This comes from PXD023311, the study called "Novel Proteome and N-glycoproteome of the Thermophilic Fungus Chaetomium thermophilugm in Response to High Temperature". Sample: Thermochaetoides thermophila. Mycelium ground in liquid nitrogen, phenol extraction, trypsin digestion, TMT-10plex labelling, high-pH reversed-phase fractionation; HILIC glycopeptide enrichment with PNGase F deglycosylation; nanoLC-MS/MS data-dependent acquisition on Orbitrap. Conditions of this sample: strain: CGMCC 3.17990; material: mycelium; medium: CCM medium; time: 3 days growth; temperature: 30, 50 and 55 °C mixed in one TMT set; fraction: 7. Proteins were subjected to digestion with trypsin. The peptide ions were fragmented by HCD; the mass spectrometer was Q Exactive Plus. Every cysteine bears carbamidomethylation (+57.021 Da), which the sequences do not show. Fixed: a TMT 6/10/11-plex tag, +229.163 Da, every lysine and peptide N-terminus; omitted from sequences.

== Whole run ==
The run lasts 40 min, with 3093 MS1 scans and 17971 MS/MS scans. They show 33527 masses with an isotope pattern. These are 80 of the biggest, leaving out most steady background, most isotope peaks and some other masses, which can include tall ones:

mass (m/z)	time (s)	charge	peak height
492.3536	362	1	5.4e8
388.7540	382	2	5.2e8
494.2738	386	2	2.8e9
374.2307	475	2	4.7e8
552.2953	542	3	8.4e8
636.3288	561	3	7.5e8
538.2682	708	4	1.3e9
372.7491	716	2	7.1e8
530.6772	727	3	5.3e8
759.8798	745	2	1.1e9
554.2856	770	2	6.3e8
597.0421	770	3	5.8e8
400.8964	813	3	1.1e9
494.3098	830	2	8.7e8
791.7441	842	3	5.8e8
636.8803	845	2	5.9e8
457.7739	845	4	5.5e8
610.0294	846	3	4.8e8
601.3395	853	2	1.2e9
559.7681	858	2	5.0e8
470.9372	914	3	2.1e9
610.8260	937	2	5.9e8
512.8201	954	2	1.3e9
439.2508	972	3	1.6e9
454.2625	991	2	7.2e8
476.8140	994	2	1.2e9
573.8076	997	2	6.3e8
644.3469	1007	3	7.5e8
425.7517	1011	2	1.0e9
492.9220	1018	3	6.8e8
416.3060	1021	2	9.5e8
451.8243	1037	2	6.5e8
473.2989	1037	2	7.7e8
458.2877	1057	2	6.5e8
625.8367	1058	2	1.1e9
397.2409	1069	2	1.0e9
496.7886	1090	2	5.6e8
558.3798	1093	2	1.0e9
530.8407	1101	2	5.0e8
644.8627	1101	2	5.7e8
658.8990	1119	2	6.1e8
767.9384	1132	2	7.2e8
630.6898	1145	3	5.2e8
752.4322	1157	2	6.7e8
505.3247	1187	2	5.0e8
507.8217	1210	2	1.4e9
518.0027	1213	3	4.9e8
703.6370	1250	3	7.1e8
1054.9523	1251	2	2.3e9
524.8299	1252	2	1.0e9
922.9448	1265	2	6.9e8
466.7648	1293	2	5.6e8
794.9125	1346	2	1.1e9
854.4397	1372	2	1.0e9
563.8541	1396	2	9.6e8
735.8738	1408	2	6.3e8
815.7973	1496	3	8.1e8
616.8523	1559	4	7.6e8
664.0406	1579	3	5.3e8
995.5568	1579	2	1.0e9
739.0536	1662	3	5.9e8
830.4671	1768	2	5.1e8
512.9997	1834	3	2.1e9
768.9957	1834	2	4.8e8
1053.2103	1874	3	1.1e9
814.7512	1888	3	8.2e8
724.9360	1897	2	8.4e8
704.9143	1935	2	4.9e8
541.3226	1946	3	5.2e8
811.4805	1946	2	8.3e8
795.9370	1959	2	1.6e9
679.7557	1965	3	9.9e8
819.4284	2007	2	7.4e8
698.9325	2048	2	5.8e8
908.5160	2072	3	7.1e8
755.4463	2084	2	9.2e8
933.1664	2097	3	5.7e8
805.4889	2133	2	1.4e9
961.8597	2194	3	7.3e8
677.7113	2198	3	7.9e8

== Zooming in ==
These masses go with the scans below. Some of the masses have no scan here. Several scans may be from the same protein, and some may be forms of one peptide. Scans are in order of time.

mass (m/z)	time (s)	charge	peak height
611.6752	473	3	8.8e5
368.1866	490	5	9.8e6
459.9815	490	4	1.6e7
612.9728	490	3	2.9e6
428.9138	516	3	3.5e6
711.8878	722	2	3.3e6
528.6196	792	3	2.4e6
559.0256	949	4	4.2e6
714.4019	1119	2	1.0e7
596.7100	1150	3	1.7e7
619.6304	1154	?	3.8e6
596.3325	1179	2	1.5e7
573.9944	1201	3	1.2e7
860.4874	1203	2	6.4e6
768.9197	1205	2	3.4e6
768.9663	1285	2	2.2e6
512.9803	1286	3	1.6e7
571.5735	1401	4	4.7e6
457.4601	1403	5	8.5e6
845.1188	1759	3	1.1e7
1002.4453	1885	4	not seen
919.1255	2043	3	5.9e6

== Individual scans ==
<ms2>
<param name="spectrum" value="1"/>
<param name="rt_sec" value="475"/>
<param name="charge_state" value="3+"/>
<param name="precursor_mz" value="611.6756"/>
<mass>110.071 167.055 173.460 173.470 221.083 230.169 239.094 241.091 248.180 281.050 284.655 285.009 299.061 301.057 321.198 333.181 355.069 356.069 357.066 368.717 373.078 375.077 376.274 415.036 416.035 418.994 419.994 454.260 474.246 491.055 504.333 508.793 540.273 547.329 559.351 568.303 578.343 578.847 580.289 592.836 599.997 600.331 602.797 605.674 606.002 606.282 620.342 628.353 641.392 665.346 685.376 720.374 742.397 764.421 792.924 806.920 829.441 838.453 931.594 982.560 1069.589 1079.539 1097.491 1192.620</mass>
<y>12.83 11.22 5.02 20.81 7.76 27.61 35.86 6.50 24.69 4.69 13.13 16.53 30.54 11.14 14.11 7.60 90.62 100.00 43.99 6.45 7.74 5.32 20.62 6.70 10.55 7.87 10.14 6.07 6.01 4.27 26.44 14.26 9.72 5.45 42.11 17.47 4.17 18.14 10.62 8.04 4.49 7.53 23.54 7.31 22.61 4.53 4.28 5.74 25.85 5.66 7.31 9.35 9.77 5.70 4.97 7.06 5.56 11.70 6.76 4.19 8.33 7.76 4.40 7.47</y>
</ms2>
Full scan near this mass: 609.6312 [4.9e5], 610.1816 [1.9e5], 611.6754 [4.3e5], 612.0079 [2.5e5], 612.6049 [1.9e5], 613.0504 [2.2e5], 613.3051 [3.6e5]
Peaks accounted for: 110.071 = imm. H, 230.169 = cleaved tag, 284.655 = b3++, 321.198 = y3++, 333.181 = b4++, 376.274 = y1+, 454.260 = b2+, 474.246 = b7-H2O++, 504.333 = y2+, 540.273 = b8++, 568.303 = b3+, 605.674 = parent-H2O+++, 606.002 = parent-NH3+++, 641.392 = y3+, 720.374 = b11-H2O++, 764.421 = b5+, 982.560 = y6+, 1069.589 = y7+, 1079.539 = b8+, 1192.620 = b9+
Rank 1: SHNPVSNNLHQK, very high, 99%
Protein: Glucose-6-phosphate isomerase (CTHT_0035120, G0S6P5, Chaetomium thermophilum)

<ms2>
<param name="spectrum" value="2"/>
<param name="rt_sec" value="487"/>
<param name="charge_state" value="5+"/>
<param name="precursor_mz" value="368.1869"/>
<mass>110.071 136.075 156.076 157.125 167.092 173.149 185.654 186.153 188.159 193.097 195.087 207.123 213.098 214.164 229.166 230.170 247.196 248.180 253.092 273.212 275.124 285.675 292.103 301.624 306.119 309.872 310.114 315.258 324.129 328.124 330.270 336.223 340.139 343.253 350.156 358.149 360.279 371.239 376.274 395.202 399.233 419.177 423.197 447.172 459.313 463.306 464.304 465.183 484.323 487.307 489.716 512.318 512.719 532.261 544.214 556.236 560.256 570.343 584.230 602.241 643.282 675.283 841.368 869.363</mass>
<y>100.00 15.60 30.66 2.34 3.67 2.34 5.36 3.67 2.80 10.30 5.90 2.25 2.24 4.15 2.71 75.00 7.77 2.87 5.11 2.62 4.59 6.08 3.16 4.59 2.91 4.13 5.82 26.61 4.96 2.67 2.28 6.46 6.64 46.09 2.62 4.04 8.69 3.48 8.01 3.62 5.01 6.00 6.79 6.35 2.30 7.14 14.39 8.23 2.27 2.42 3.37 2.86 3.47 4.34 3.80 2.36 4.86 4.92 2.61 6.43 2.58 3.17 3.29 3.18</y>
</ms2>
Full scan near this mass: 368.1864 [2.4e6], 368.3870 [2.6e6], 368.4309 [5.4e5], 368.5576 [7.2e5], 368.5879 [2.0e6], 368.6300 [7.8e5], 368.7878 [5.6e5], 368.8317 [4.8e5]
Peaks accounted for: 110.071 = imm. H, 136.075 = imm. Y, 156.076 = y1+, 167.092 = int(HG-CO), 195.087 = int(HG), 230.170 = cleaved tag, 253.092 = int(HD), 275.124 = y2-H2O+, 301.624 = y5++, 306.119 = int(HGE-H2O), 310.114 = int(HDG), 315.258 = a1+, 324.129 = int(HGE), 343.253 = b1+, 350.156 = y3+, 358.149 = int(GYH), 423.197 = int(HGEV), 447.172 = y4-H2O+, 465.183 = y4+, 512.719 = y9++, 584.230 = y5-H2O+, 602.241 = y5+
Rank 1: LIGYHGEVHHDGHH, high, 90%
Protein: ATP synthase-like protein (CTHT_0058350, G0SCT4, Chaetomium thermophilum)

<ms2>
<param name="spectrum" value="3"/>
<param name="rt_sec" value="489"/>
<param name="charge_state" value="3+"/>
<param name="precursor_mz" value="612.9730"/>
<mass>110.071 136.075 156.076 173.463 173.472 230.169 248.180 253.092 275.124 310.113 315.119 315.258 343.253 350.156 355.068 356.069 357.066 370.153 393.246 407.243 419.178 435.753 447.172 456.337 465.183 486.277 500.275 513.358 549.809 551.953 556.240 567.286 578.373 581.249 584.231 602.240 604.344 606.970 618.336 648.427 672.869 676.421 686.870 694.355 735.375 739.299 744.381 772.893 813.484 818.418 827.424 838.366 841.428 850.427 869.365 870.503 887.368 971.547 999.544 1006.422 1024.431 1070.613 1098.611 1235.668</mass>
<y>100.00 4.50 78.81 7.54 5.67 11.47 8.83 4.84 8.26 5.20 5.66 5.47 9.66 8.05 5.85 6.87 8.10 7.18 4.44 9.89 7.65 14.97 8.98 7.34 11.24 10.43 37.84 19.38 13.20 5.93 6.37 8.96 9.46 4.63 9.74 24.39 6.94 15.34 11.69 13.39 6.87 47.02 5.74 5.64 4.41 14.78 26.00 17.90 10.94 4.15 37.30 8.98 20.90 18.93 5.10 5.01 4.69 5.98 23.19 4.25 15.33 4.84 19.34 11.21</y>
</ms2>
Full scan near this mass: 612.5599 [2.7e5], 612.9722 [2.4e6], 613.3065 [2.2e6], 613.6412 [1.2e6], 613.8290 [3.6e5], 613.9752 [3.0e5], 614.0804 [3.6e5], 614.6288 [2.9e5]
Same neutral mass as scan 2, at another charge and at about the same time. Recurring here: that scan's b1+, y1+, y3+, y4+ and y5+.
Peaks accounted for: 110.071 = imm. H, 136.075 = imm. Y, 156.076 = y1+, 230.169 = cleaved tag, 253.092 = int(HD), 275.124 = y2-H2O+, 310.113 = int(HDG), 315.258 = a1+, 343.253 = b1+, 350.156 = y3+, 370.153 = y6++, 407.243 = b5++, 435.753 = b6++, 447.172 = y4-H2O+, 456.337 = b2+, 465.183 = y4+, 500.275 = b7++, 513.358 = b3+, 549.809 = b8++, 581.249 = y10++, 584.231 = y5-H2O+, 602.240 = y5+, 606.970 = parent-H2O+++, 618.336 = b9++, 648.427 = a4+, 676.421 = b4+, 686.870 = b10++, 735.375 = b11-H2O++, 739.299 = y6+, 744.381 = b11++, 772.893 = b12++, 813.484 = b5+, 838.366 = y7+, 841.428 = b13++, 870.503 = b6+, 971.547 = a7+, 999.544 = b7+, 1006.422 = y9-H2O+, 1024.431 = y9+, 1070.613 = a8+, 1098.611 = b8+, 1235.668 = b9+
Rank 1: LIGYHGEVHHDGHH, very high, 99%
Protein: ATP synthase-like protein (CTHT_0058350, G0SCT4, Chaetomium thermophilum)

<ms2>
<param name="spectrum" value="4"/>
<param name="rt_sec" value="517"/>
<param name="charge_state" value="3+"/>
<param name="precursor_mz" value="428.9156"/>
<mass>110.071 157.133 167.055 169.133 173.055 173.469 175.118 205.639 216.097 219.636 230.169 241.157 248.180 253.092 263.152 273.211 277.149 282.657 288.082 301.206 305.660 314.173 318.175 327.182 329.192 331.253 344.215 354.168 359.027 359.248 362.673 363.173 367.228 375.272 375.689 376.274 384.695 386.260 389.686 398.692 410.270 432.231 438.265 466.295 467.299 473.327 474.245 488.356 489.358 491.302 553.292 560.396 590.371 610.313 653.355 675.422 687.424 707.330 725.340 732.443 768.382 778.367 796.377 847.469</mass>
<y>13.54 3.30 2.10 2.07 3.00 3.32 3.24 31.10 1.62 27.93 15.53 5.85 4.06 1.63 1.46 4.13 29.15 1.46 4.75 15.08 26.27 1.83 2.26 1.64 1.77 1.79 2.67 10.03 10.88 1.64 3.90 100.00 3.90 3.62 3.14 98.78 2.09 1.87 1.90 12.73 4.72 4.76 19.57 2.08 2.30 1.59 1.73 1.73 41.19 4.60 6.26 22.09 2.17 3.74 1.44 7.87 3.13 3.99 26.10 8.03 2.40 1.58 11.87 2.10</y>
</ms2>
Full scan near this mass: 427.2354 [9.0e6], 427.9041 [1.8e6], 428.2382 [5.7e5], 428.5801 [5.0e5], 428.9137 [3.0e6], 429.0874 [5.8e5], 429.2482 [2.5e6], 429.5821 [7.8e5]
Peaks accounted for: 110.071 = imm. H, 173.055 = int(DG), 219.636 = b2++, 230.169 = cleaved tag, 253.092 = int(HD), 273.211 = a1+, 277.149 = b3++, 288.082 = int(DGD), 301.206 = b1+, 305.660 = b4++, 354.168 = b5-H2O++, 359.248 = y1-NH3+, 363.173 = b5++, 376.274 = y1+, 389.686 = b6-H2O++, 398.692 = b6++, 410.270 = a2+, 438.265 = b2+, 489.358 = y2+, 553.292 = b3+, 560.396 = y3+, 610.313 = b4+, 675.422 = y4+, 707.330 = b5-H2O+, 725.340 = b5+, 732.443 = y5+, 768.382 = a6+, 778.367 = b6-H2O+, 796.377 = b6+, 847.469 = y6+
Rank 1: AHDGDAIK, very high, 99%
Protein: Nascent polypeptide-associated complex subunit alpha-like UBA domain-containing protein (CTHT_0058830, G0SCY6, Chaetomium thermophilum)

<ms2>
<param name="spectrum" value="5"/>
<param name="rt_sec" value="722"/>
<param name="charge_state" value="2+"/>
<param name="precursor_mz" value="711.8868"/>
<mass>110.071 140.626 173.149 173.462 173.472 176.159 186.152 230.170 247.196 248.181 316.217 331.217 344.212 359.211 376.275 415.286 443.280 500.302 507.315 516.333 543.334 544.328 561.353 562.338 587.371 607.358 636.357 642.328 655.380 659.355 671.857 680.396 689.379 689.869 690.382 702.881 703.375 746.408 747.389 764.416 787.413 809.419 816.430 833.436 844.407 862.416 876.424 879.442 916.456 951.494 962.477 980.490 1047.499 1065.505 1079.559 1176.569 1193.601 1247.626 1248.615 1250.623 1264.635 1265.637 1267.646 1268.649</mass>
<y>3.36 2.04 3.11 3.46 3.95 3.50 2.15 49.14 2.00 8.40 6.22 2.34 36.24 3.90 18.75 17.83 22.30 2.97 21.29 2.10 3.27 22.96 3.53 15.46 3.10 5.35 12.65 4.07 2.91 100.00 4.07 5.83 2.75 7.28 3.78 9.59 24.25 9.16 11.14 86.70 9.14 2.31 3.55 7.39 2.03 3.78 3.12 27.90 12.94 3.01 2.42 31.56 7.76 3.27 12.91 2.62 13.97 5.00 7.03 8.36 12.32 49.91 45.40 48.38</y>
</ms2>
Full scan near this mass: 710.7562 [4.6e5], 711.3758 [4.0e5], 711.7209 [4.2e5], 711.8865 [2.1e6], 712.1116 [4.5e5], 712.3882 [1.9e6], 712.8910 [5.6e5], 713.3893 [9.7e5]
Peaks accounted for: 230.170 = cleaved tag, 316.217 = a1+, 344.212 = b1+, 376.275 = y1+, 415.286 = a2+, 443.280 = b2+, 507.315 = y2+, 516.333 = a3+, 544.328 = b3+, 636.357 = y3+, 642.328 = b4-NH3+, 659.355 = b4+, 702.881 = parent-H2O++, 703.375 = parent-NH3++, 746.408 = y4-H2O+, 747.389 = y4-NH3+, 764.416 = y4+, 787.413 = b5+, 862.416 = y5-NH3+, 879.442 = y5+, 916.456 = b6+, 962.477 = y6-H2O+, 980.490 = y6+, 1047.499 = b7+, 1079.559 = y7+
Rank 1: NVTN[Deamidated]QEMK, very high, 99%
Protein: Glucose-6-phosphate isomerase (CTHT_0035120, G0S6P5, Chaetomium thermophilum)

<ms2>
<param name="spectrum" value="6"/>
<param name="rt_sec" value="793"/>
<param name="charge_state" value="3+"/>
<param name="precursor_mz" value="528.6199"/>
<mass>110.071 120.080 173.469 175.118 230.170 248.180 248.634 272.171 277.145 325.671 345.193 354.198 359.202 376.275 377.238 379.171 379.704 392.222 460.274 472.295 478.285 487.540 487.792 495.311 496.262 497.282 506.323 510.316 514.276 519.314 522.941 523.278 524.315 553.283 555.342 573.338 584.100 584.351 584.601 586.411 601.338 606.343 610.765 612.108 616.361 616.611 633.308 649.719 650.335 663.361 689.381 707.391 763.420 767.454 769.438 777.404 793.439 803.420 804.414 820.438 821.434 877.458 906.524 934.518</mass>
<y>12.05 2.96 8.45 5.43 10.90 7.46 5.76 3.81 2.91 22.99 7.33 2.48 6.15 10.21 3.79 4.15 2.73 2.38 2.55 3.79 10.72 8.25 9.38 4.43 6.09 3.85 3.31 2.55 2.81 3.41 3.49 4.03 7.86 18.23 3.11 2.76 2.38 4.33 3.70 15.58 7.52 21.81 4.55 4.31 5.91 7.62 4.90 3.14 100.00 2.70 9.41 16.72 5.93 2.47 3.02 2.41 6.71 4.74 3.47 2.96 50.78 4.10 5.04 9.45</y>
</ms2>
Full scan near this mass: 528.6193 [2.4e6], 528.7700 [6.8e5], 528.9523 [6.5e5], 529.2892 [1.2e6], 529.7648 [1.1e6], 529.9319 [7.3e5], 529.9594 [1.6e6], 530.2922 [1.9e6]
Peaks accounted for: 110.071 = imm. H, 120.080 = imm. F, 175.118 = y1+, 230.170 = cleaved tag, 248.634 = y4++, 272.171 = y2+, 277.145 = y5++, 325.671 = y6++, 359.202 = y3+, 377.238 = b1+, 379.171 = int(PGHS), 460.274 = b2-H2O+, 478.285 = b2+, 496.262 = y4+, 522.941 = parent-NH3+++, 523.278 = parent-NH3+++ 13C, 553.283 = y5+, 606.343 = b3+, 633.308 = y6-NH3+, 650.335 = y6+, 689.381 = b4-H2O+, 707.391 = b4+, 763.420 = y7+, 793.439 = a5+, 803.420 = b5-H2O+, 804.414 = b5-NH3+, 821.434 = b5+, 877.458 = y8+, 906.524 = a6+, 934.518 = b6+
Rank 1: FTQTNLPGHSPR, very high, 99%
Protein: Aminopeptidase-like protein (CTHT_0065300, G0SG74, Chaetomium thermophilum)

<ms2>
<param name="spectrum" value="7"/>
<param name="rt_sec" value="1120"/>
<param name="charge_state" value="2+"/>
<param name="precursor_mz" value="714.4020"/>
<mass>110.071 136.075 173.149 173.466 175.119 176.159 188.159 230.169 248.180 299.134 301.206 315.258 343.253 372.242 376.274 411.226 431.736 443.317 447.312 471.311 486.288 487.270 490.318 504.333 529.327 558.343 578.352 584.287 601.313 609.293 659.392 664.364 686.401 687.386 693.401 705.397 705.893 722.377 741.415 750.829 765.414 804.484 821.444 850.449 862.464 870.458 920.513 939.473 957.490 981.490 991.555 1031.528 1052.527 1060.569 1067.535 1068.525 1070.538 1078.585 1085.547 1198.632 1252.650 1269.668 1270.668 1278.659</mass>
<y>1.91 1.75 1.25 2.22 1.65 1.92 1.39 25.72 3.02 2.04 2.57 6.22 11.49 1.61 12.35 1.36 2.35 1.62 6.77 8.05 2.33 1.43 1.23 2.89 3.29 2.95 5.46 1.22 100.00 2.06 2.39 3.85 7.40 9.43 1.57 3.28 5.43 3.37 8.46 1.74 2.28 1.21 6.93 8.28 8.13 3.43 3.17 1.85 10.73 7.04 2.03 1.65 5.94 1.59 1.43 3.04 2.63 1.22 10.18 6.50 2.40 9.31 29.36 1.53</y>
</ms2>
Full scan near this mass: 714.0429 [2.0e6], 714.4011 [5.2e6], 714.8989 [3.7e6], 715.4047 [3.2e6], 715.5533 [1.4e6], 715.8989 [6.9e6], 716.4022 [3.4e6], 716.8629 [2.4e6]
Peaks accounted for: 136.075 = imm. Y, 230.169 = cleaved tag, 315.258 = a1+, 343.253 = b1+, 376.274 = y1+, 443.317 = a2+, 447.312 = y2+, 471.311 = b2+, 558.343 = b3+, 578.352 = y3+, 659.392 = a4+, 687.386 = b4+, 705.397 = parent-H2O++, 705.893 = parent-NH3++, 741.415 = y4+, 850.449 = b5+, 870.458 = y5+, 939.473 = y6-H2O+, 957.490 = y6+, 981.490 = b6+, 1052.527 = b7+, 1067.535 = y7-H2O+, 1068.525 = y7-NH3+, 1085.547 = y7+
Rank 1: LQSEYMAK, very high, 99%
Protein: Calcofluor white hypersensitive protein (CTHT_0020100, G0S388, Chaetomium thermophilum)

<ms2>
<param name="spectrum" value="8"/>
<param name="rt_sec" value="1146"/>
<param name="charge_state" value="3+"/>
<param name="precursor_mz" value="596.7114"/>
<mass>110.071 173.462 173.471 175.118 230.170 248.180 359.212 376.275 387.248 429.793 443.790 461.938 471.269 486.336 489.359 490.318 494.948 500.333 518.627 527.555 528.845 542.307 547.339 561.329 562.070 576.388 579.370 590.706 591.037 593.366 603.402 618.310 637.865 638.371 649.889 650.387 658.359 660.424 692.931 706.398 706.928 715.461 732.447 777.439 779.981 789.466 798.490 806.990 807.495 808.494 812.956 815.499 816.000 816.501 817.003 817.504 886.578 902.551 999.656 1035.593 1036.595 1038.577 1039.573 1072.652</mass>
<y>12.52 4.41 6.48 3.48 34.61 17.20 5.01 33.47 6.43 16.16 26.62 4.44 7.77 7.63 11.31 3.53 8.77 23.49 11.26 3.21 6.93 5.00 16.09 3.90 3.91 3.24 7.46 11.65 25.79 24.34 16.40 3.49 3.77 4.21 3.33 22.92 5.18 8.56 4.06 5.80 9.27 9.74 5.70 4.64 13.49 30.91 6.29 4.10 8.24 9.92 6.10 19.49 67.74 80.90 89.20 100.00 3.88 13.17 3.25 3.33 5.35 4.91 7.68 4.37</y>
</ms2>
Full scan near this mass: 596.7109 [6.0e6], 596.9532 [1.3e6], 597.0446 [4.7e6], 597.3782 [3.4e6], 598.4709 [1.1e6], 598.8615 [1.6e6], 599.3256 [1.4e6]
Peaks accounted for: 230.170 = cleaved tag, 359.212 = b1+, 376.275 = y1+, 387.248 = b3++, 443.790 = b4++, 489.359 = y2+, 500.333 = b5++, 528.845 = b6++, 590.706 = parent-H2O+++, 591.037 = parent-NH3+++, 593.366 = b7++, 603.402 = y3+, 650.387 = b8++, 706.928 = b9++, 715.461 = y9++, 732.447 = y4+, 789.466 = y5+, 886.578 = b4+, 902.551 = y6+, 999.656 = b5+, 1072.652 = y8+
Rank 1: EKGLLGENIK, very high, 99%
Protein: NADH dehydrogenase [ubiquinone] 1 alpha subcomplex subunit 13 (CTHT_0049240, G0SB83, Chaetomium thermophilum)

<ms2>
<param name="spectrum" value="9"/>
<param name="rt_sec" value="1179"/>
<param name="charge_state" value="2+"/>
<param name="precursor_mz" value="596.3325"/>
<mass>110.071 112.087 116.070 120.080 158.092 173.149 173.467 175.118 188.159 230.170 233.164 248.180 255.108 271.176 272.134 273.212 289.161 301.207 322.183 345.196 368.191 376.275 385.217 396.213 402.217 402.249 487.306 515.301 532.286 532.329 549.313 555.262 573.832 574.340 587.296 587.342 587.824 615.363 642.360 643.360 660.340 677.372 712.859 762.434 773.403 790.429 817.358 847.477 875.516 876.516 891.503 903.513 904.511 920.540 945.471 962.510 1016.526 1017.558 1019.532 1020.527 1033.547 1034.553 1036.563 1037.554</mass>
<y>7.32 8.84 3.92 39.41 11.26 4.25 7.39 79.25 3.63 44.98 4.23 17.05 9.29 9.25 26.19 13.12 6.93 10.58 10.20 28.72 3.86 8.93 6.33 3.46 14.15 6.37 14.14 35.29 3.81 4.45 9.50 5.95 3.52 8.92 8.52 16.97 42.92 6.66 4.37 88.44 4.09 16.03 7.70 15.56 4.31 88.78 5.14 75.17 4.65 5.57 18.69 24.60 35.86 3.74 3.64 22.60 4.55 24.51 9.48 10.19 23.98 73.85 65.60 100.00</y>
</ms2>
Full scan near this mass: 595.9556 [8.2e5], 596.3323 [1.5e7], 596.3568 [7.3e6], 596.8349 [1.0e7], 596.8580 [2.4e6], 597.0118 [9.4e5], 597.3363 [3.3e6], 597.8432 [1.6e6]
Peaks accounted for: 112.087 = imm. R-NH3, 120.080 = imm. F, 158.092 = y1-NH3+, 175.118 = y1+, 230.170 = cleaved tag, 272.134 = y2-NH3+, 289.161 = y2+, 345.196 = b1+, 385.217 = y3-NH3+, 402.217 = b2+, 402.249 = y3+, 487.306 = a3+, 515.301 = b3+, 532.286 = y4-NH3+, 549.313 = y4+, 587.824 = parent-NH3++, 615.363 = a4+, 643.360 = b4+, 660.340 = y5-NH3+, 677.372 = y5+, 762.434 = a5+, 773.403 = b5-NH3+, 790.429 = b5+, 847.477 = y7+, 875.516 = a6+, 903.513 = b6+, 1017.558 = b7+
Rank 1: DGIQFINR, high, 90%
Protein: Uncharacterized protein (CTHT_0061700, G0SFD9, Chaetomium thermophilum)

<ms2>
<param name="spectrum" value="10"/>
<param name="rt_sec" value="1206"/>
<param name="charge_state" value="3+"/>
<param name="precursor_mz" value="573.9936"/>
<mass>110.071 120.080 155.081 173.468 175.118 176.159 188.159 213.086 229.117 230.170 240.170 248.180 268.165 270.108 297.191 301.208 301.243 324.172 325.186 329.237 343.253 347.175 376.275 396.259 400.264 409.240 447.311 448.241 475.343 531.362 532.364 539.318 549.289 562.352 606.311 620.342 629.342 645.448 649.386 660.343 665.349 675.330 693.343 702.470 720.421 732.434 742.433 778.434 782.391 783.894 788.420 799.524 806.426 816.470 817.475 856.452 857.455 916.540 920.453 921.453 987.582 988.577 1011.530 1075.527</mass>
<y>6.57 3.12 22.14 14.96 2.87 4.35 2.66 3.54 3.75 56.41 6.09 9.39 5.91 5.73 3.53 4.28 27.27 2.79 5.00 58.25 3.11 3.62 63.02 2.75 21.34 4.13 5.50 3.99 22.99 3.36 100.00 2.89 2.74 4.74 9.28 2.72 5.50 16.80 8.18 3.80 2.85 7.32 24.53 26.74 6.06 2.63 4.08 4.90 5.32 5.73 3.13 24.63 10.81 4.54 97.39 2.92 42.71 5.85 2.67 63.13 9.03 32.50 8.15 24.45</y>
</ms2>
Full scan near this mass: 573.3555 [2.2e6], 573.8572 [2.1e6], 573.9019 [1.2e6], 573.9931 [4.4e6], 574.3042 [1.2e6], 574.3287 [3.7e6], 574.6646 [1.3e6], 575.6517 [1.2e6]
Peaks accounted for: 155.081 = int(PG), 213.086 = int(DP), 229.117 = int(LD), 230.170 = cleaved tag, 268.165 = int(PGL), 270.108 = int(DPG), 301.208 = b1+, 325.186 = int(PGLG), 376.275 = y1+, 400.264 = y6++, 448.241 = b2+, 475.343 = y2+, 532.364 = y3+, 549.289 = b3+, 606.311 = b4+, 629.342 = b5-CH4SO+, 645.448 = y4+, 665.349 = a5+, 675.330 = b5-H2O+, 693.343 = b5+, 702.470 = y5+, 742.433 = b6-CH4SO+, 778.434 = a6+, 788.420 = b6-H2O+, 799.524 = y6+, 806.426 = b6+, 857.455 = b7-CH4SO+, 921.453 = b7+, 1011.530 = b9-CH4SO+, 1075.527 = b9+
Rank 1: AM[Oxidation]TGSLDPGLGVK, very high, 99%
Protein: Aminopeptidase-like protein (CTHT_0065300, G0SG74, Chaetomium thermophilum)

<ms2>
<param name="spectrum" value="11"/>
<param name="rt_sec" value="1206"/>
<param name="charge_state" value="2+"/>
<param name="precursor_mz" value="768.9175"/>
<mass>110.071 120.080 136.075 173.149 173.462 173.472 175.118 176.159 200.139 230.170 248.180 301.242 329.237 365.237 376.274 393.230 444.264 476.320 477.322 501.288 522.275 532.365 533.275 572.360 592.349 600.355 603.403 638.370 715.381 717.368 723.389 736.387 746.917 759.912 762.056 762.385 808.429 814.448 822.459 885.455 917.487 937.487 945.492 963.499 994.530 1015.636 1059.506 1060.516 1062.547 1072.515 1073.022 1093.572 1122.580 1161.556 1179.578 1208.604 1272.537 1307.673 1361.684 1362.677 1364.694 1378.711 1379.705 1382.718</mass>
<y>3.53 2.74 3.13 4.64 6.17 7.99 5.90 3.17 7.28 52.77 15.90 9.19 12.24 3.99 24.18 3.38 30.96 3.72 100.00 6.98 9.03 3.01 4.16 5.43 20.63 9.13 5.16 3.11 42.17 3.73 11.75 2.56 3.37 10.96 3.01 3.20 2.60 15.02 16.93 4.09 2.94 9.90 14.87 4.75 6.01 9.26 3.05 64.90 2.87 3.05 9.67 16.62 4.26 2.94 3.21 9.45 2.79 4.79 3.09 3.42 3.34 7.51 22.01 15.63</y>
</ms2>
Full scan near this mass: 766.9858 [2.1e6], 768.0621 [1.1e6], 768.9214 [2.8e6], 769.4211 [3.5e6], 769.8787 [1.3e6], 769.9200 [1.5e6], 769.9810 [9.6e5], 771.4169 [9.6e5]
Peaks accounted for: 230.170 = cleaved tag, 301.242 = a1+, 329.237 = b1+, 376.274 = y1+, 444.264 = b2+, 477.322 = y2+, 501.288 = b3+, 572.360 = a4+, 592.349 = y3+, 600.355 = b4+, 715.381 = b5+, 723.389 = y4+, 759.912 = parent-H2O++, 814.448 = b6+, 822.459 = y5+, 937.487 = y6+, 945.492 = b7+, 1060.516 = b8+, 1093.572 = y8+, 1161.556 = b9+, 1208.604 = y9+
Rank 1: VDGVDVMN[Deamidated]TK, very high, 99%
Protein: Glucose-6-phosphate isomerase (CTHT_0035120, G0S6P5, Chaetomium thermophilum)

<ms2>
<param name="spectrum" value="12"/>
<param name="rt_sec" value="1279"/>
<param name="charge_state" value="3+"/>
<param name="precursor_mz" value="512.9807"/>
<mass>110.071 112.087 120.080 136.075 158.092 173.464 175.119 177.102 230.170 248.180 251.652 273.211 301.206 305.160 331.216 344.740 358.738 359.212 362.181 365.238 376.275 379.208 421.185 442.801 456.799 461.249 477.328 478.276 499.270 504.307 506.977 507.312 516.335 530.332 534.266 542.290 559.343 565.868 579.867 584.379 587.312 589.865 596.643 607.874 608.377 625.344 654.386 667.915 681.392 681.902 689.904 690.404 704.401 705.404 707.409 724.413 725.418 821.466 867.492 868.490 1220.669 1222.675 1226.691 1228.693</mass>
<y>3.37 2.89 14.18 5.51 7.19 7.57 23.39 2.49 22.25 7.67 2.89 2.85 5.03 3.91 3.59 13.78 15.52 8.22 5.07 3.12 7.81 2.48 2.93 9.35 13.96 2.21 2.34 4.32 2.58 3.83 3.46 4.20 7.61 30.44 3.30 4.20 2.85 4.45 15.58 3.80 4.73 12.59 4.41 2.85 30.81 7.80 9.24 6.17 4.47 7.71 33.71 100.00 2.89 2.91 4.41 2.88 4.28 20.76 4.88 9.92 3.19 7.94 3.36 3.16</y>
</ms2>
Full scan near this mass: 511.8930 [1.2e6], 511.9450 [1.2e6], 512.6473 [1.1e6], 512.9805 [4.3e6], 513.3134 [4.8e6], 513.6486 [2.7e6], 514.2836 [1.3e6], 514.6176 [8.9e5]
Peaks accounted for: 112.087 = imm. R-NH3, 120.080 = imm. F, 158.092 = y1-NH3+, 175.119 = y1+, 230.170 = cleaved tag, 305.160 = y2-NH3+, 331.216 = a1+, 358.738 = b2++, 359.212 = b1+, 362.181 = y3-NH3+, 379.208 = y3+, 456.799 = b4++, 461.249 = y4-NH3+, 478.276 = y4+, 506.977 = parent-H2O+++, 507.312 = parent-H2O+++ 13C, 530.332 = b5++, 579.867 = b6++, 589.865 = y8++, 608.377 = b7++, 625.344 = y5+, 724.413 = y6+, 821.466 = y7+
Rank 1: EKPVFVGFR, very high, 99%
Protein: Calcofluor white hypersensitive protein (CTHT_0020100, G0S388, Chaetomium thermophilum)

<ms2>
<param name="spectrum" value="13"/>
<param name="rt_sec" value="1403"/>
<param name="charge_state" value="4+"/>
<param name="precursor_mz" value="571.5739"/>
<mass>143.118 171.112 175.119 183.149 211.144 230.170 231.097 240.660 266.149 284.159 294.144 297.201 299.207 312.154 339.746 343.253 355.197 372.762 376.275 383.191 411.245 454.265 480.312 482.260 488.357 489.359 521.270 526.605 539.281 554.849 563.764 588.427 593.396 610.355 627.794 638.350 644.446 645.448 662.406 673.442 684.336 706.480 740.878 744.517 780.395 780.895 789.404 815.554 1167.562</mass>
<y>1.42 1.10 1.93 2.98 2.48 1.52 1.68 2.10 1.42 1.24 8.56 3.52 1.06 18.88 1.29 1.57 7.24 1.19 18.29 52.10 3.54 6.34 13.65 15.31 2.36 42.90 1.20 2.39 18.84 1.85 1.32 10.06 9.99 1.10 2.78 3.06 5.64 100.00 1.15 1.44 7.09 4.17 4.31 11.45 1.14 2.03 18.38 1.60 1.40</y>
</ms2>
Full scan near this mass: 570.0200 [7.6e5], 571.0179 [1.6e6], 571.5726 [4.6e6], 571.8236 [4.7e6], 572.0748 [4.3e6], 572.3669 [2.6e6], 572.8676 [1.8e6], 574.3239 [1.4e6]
Peaks accounted for: 175.119 = y1+, 230.170 = cleaved tag, 240.660 = b2++, 297.201 = b3++, 343.253 = b1+, 411.245 = y3+, 480.312 = b2+, 526.605 = y13+++, 563.764 = y9++, 593.396 = b3+, 627.794 = y10++, 684.336 = y11++, 706.480 = b4+, 740.878 = y12++, 780.395 = y13-H2O++, 780.895 = y13-NH3++, 789.404 = y13++
Rank 1: IHLIPLLQAEEDRDHVR, very high, 99%
Protein: NADH dehydrogenase [ubiquinone] 1 alpha subcomplex subunit 13 (CTHT_0049240, G0SB83, Chaetomium thermophilum)

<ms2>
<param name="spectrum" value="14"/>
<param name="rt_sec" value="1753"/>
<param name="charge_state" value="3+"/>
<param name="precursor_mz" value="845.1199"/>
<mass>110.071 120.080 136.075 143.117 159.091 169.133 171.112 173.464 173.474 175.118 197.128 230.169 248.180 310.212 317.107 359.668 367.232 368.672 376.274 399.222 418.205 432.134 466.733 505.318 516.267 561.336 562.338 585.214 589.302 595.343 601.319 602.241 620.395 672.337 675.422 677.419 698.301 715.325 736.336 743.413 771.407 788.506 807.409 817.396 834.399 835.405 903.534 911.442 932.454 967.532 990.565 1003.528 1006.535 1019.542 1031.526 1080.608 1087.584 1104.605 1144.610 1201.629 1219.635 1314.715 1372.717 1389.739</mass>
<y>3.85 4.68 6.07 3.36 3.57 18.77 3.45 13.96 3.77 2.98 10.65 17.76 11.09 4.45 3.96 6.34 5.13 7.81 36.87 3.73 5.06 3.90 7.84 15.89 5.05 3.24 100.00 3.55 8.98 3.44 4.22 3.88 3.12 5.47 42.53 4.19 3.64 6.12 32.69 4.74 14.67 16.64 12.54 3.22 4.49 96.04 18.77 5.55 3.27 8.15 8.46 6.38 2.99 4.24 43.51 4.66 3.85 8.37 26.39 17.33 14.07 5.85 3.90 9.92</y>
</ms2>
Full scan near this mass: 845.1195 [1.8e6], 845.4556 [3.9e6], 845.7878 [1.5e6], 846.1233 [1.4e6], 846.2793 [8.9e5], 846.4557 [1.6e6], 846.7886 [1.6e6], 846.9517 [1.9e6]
Peaks accounted for: 143.117 = int(IG-CO), 169.133 = int(VP-CO), 171.112 = int(IG), 197.128 = int(VP), 230.169 = cleaved tag, 310.212 = int(PVI), 317.107 = int(DNS), 367.232 = int(PVIG), 376.274 = y1+, 399.222 = int(IGID), 432.134 = int(DNSD), 505.318 = y2+, 562.338 = y3+, 589.302 = b3+, 595.343 = int(PVIGID), 601.319 = y9-H2O++, 672.337 = b4-CH4SO+, 675.422 = y4+, 736.336 = b4+, 771.407 = b5-CH4SO+, 788.506 = y5+, 807.409 = a5+, 817.396 = b5-H2O+, 835.405 = b5+, 903.534 = y6+, 932.454 = b6+, 967.532 = b7-CH4SO+, 990.565 = y7+, 1003.528 = a7+, 1031.526 = b7+, 1080.608 = b8-CH4SO+, 1087.584 = y8-NH3+, 1104.605 = y8+, 1144.610 = b8+, 1201.629 = b9+, 1219.635 = y9+, 1314.715 = b10+, 1372.717 = y11-NH3+, 1389.739 = y11+
Rank 1: ETEM[Oxidation]VPVIGIDNSDLLGEK, very high, 99%
Protein: Aminopeptidase-like protein (CTHT_0065300, G0SG74, Chaetomium thermophilum)

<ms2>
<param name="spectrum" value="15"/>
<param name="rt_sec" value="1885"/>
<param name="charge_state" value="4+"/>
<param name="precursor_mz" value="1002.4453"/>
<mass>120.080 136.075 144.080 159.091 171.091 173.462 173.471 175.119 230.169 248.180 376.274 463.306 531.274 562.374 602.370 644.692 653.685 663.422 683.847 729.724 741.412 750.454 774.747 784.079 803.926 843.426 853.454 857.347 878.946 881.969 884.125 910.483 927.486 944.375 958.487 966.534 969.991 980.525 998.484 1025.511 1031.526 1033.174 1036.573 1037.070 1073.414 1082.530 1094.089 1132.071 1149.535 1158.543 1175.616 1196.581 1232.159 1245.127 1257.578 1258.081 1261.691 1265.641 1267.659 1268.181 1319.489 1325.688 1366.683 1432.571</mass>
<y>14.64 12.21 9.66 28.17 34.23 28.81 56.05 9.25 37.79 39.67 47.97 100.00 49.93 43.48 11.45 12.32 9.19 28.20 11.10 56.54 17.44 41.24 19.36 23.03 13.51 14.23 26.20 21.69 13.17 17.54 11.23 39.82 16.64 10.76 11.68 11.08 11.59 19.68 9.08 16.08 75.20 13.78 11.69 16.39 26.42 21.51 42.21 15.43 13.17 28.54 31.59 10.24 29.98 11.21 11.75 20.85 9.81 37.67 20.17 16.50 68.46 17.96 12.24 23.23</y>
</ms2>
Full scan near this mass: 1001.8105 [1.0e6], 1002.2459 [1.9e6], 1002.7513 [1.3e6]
Peaks accounted for: none made
Rank 1: not identified

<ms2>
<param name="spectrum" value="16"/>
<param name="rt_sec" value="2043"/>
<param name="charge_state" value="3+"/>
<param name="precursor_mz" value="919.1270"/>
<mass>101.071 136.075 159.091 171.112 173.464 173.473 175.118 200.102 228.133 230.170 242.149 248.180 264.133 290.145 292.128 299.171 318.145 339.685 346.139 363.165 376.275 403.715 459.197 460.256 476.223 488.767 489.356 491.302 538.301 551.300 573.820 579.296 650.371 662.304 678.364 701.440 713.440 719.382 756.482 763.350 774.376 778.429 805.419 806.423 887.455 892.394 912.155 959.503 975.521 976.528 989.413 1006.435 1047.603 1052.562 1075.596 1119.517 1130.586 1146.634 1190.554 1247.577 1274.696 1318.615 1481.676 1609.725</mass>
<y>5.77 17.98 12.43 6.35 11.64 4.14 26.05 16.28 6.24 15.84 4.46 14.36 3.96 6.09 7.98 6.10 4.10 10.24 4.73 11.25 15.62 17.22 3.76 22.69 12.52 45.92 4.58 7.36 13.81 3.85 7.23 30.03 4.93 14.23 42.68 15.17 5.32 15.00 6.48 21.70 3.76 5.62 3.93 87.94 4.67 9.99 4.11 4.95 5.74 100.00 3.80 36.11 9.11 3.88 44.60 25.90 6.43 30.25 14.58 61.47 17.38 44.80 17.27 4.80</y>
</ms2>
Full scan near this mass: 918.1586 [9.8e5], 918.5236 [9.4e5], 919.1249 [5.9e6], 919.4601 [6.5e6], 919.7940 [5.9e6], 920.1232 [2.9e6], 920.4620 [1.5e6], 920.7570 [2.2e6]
Peaks accounted for: 101.071 = imm. Q, 136.075 = imm. Y, 159.091 = imm. W, 171.112 = int(LG), 175.118 = y1+, 200.102 = int(AQ), 228.133 = int(VQ), 230.170 = cleaved tag, 242.149 = int(QL), 264.133 = int(QY-CO), 290.145 = y2+, 292.128 = int(QY), 299.171 = int(QLG), 363.165 = int(AQY), 459.197 = y3-NH3+, 476.223 = y3+, 551.300 = a3+, 579.296 = b3+, 650.371 = a4+, 662.304 = y4+, 678.364 = b4+, 763.350 = y5+, 778.429 = a5+, 806.423 = b5+, 892.394 = y6+, 959.503 = b7-NH3+, 976.528 = b7+, 989.413 = y7-NH3+, 1006.435 = y7+, 1047.603 = a8+, 1075.596 = b8+, 1119.517 = y8+, 1146.634 = b9+, 1190.554 = y9+, 1247.577 = y10+, 1274.696 = b10+, 1318.615 = y11+, 1481.676 = y12+, 1609.725 = y13+
Rank 1: EGYVQLGVAQYAGALNETWWDR, very high, 99%
Protein: Aminopeptidase-like protein (CTHT_0065300, G0SG74, Chaetomium thermophilum)

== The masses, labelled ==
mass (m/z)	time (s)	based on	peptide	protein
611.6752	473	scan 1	SHNPVSNNLHQK	Glucose-6-phosphate isomerase (G0S6P5)
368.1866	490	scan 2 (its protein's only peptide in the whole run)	LIGYHGEVHHDGHH	ATP synthase-like protein (G0SCT4) (rests on one peptide)
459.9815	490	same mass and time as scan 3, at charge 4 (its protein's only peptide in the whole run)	LIGYHGEVHHDGHH	ATP synthase-like protein (G0SCT4) (rests on one peptide)
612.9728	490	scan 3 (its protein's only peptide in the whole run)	LIGYHGEVHHDGHH	ATP synthase-like protein (G0SCT4) (rests on one peptide)
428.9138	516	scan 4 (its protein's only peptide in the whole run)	AHDGDAIK	Nascent polypeptide-associated complex subunit alpha-like UBA domain-containing protein (G0SCY6) (rests on one peptide)
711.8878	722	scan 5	NVTN[Deamidated]QEMK	Glucose-6-phosphate isomerase (G0S6P5)
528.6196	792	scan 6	FTQTNLPGHSPR	Aminopeptidase-like protein (G0SG74)
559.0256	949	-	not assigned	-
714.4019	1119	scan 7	LQSEYMAK	Calcofluor white hypersensitive protein (G0S388)
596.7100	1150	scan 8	EKGLLGENIK	NADH dehydrogenase [ubiquinone] 1 alpha subcomplex subunit 13 (G0SB83)
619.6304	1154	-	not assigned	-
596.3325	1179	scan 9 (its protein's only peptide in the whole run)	DGIQFINR	Uncharacterized protein (G0SFD9) (rests on one peptide)
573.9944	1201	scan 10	AM[Oxidation]TGSLDPGLGVK	Aminopeptidase-like protein (G0SG74)
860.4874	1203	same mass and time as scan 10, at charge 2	AM[Oxidation]TGSLDPGLGVK	Aminopeptidase-like protein (G0SG74)
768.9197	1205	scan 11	VDGVDVMN[Deamidated]TK	Glucose-6-phosphate isomerase (G0S6P5)
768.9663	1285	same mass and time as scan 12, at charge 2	EKPVFVGFR	Calcofluor white hypersensitive protein (G0S388)
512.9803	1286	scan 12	EKPVFVGFR	Calcofluor white hypersensitive protein (G0S388)
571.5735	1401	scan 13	IHLIPLLQAEEDRDHVR	NADH dehydrogenase [ubiquinone] 1 alpha subcomplex subunit 13 (G0SB83)
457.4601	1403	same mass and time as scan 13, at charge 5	IHLIPLLQAEEDRDHVR	NADH dehydrogenase [ubiquinone] 1 alpha subcomplex subunit 13 (G0SB83)
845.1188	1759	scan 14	ETEM[Oxidation]VPVIGIDNSDLLGEK	Aminopeptidase-like protein (G0SG74)
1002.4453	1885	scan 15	not assigned	-
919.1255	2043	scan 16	EGYVQLGVAQYAGALNETWWDR	Aminopeptidase-like protein (G0SG74)

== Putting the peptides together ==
- Scans 1, 5 and 11: 3 peptides of Glucose-6-phosphate isomerase (CTHT_0035120, G0S6P5, Chaetomium thermophilum). These scans cover residues 113-130 and 423-434 of its 562 residues.
- Scans 6, 10, 14 and 16: 4 peptides of Aminopeptidase-like protein (CTHT_0065300, G0SG74, Chaetomium thermophilum). These scans cover residues 151-172, 222-240, 400-411 and 489-501 of its 519 residues.
- Scans 7 and 12: 2 peptides of Calcofluor white hypersensitive protein (CTHT_0020100, G0S388, Chaetomium thermophilum). These scans cover residues 256-264 and 819-826 of its 963 residues.
- Scans 8 and 13: 2 peptides of NADH dehydrogenase [ubiquinone] 1 alpha subcomplex subunit 13 (CTHT_0049240, G0SB83, Chaetomium thermophilum). These scans cover residues 65-81 and 90-99 of its 121 residues.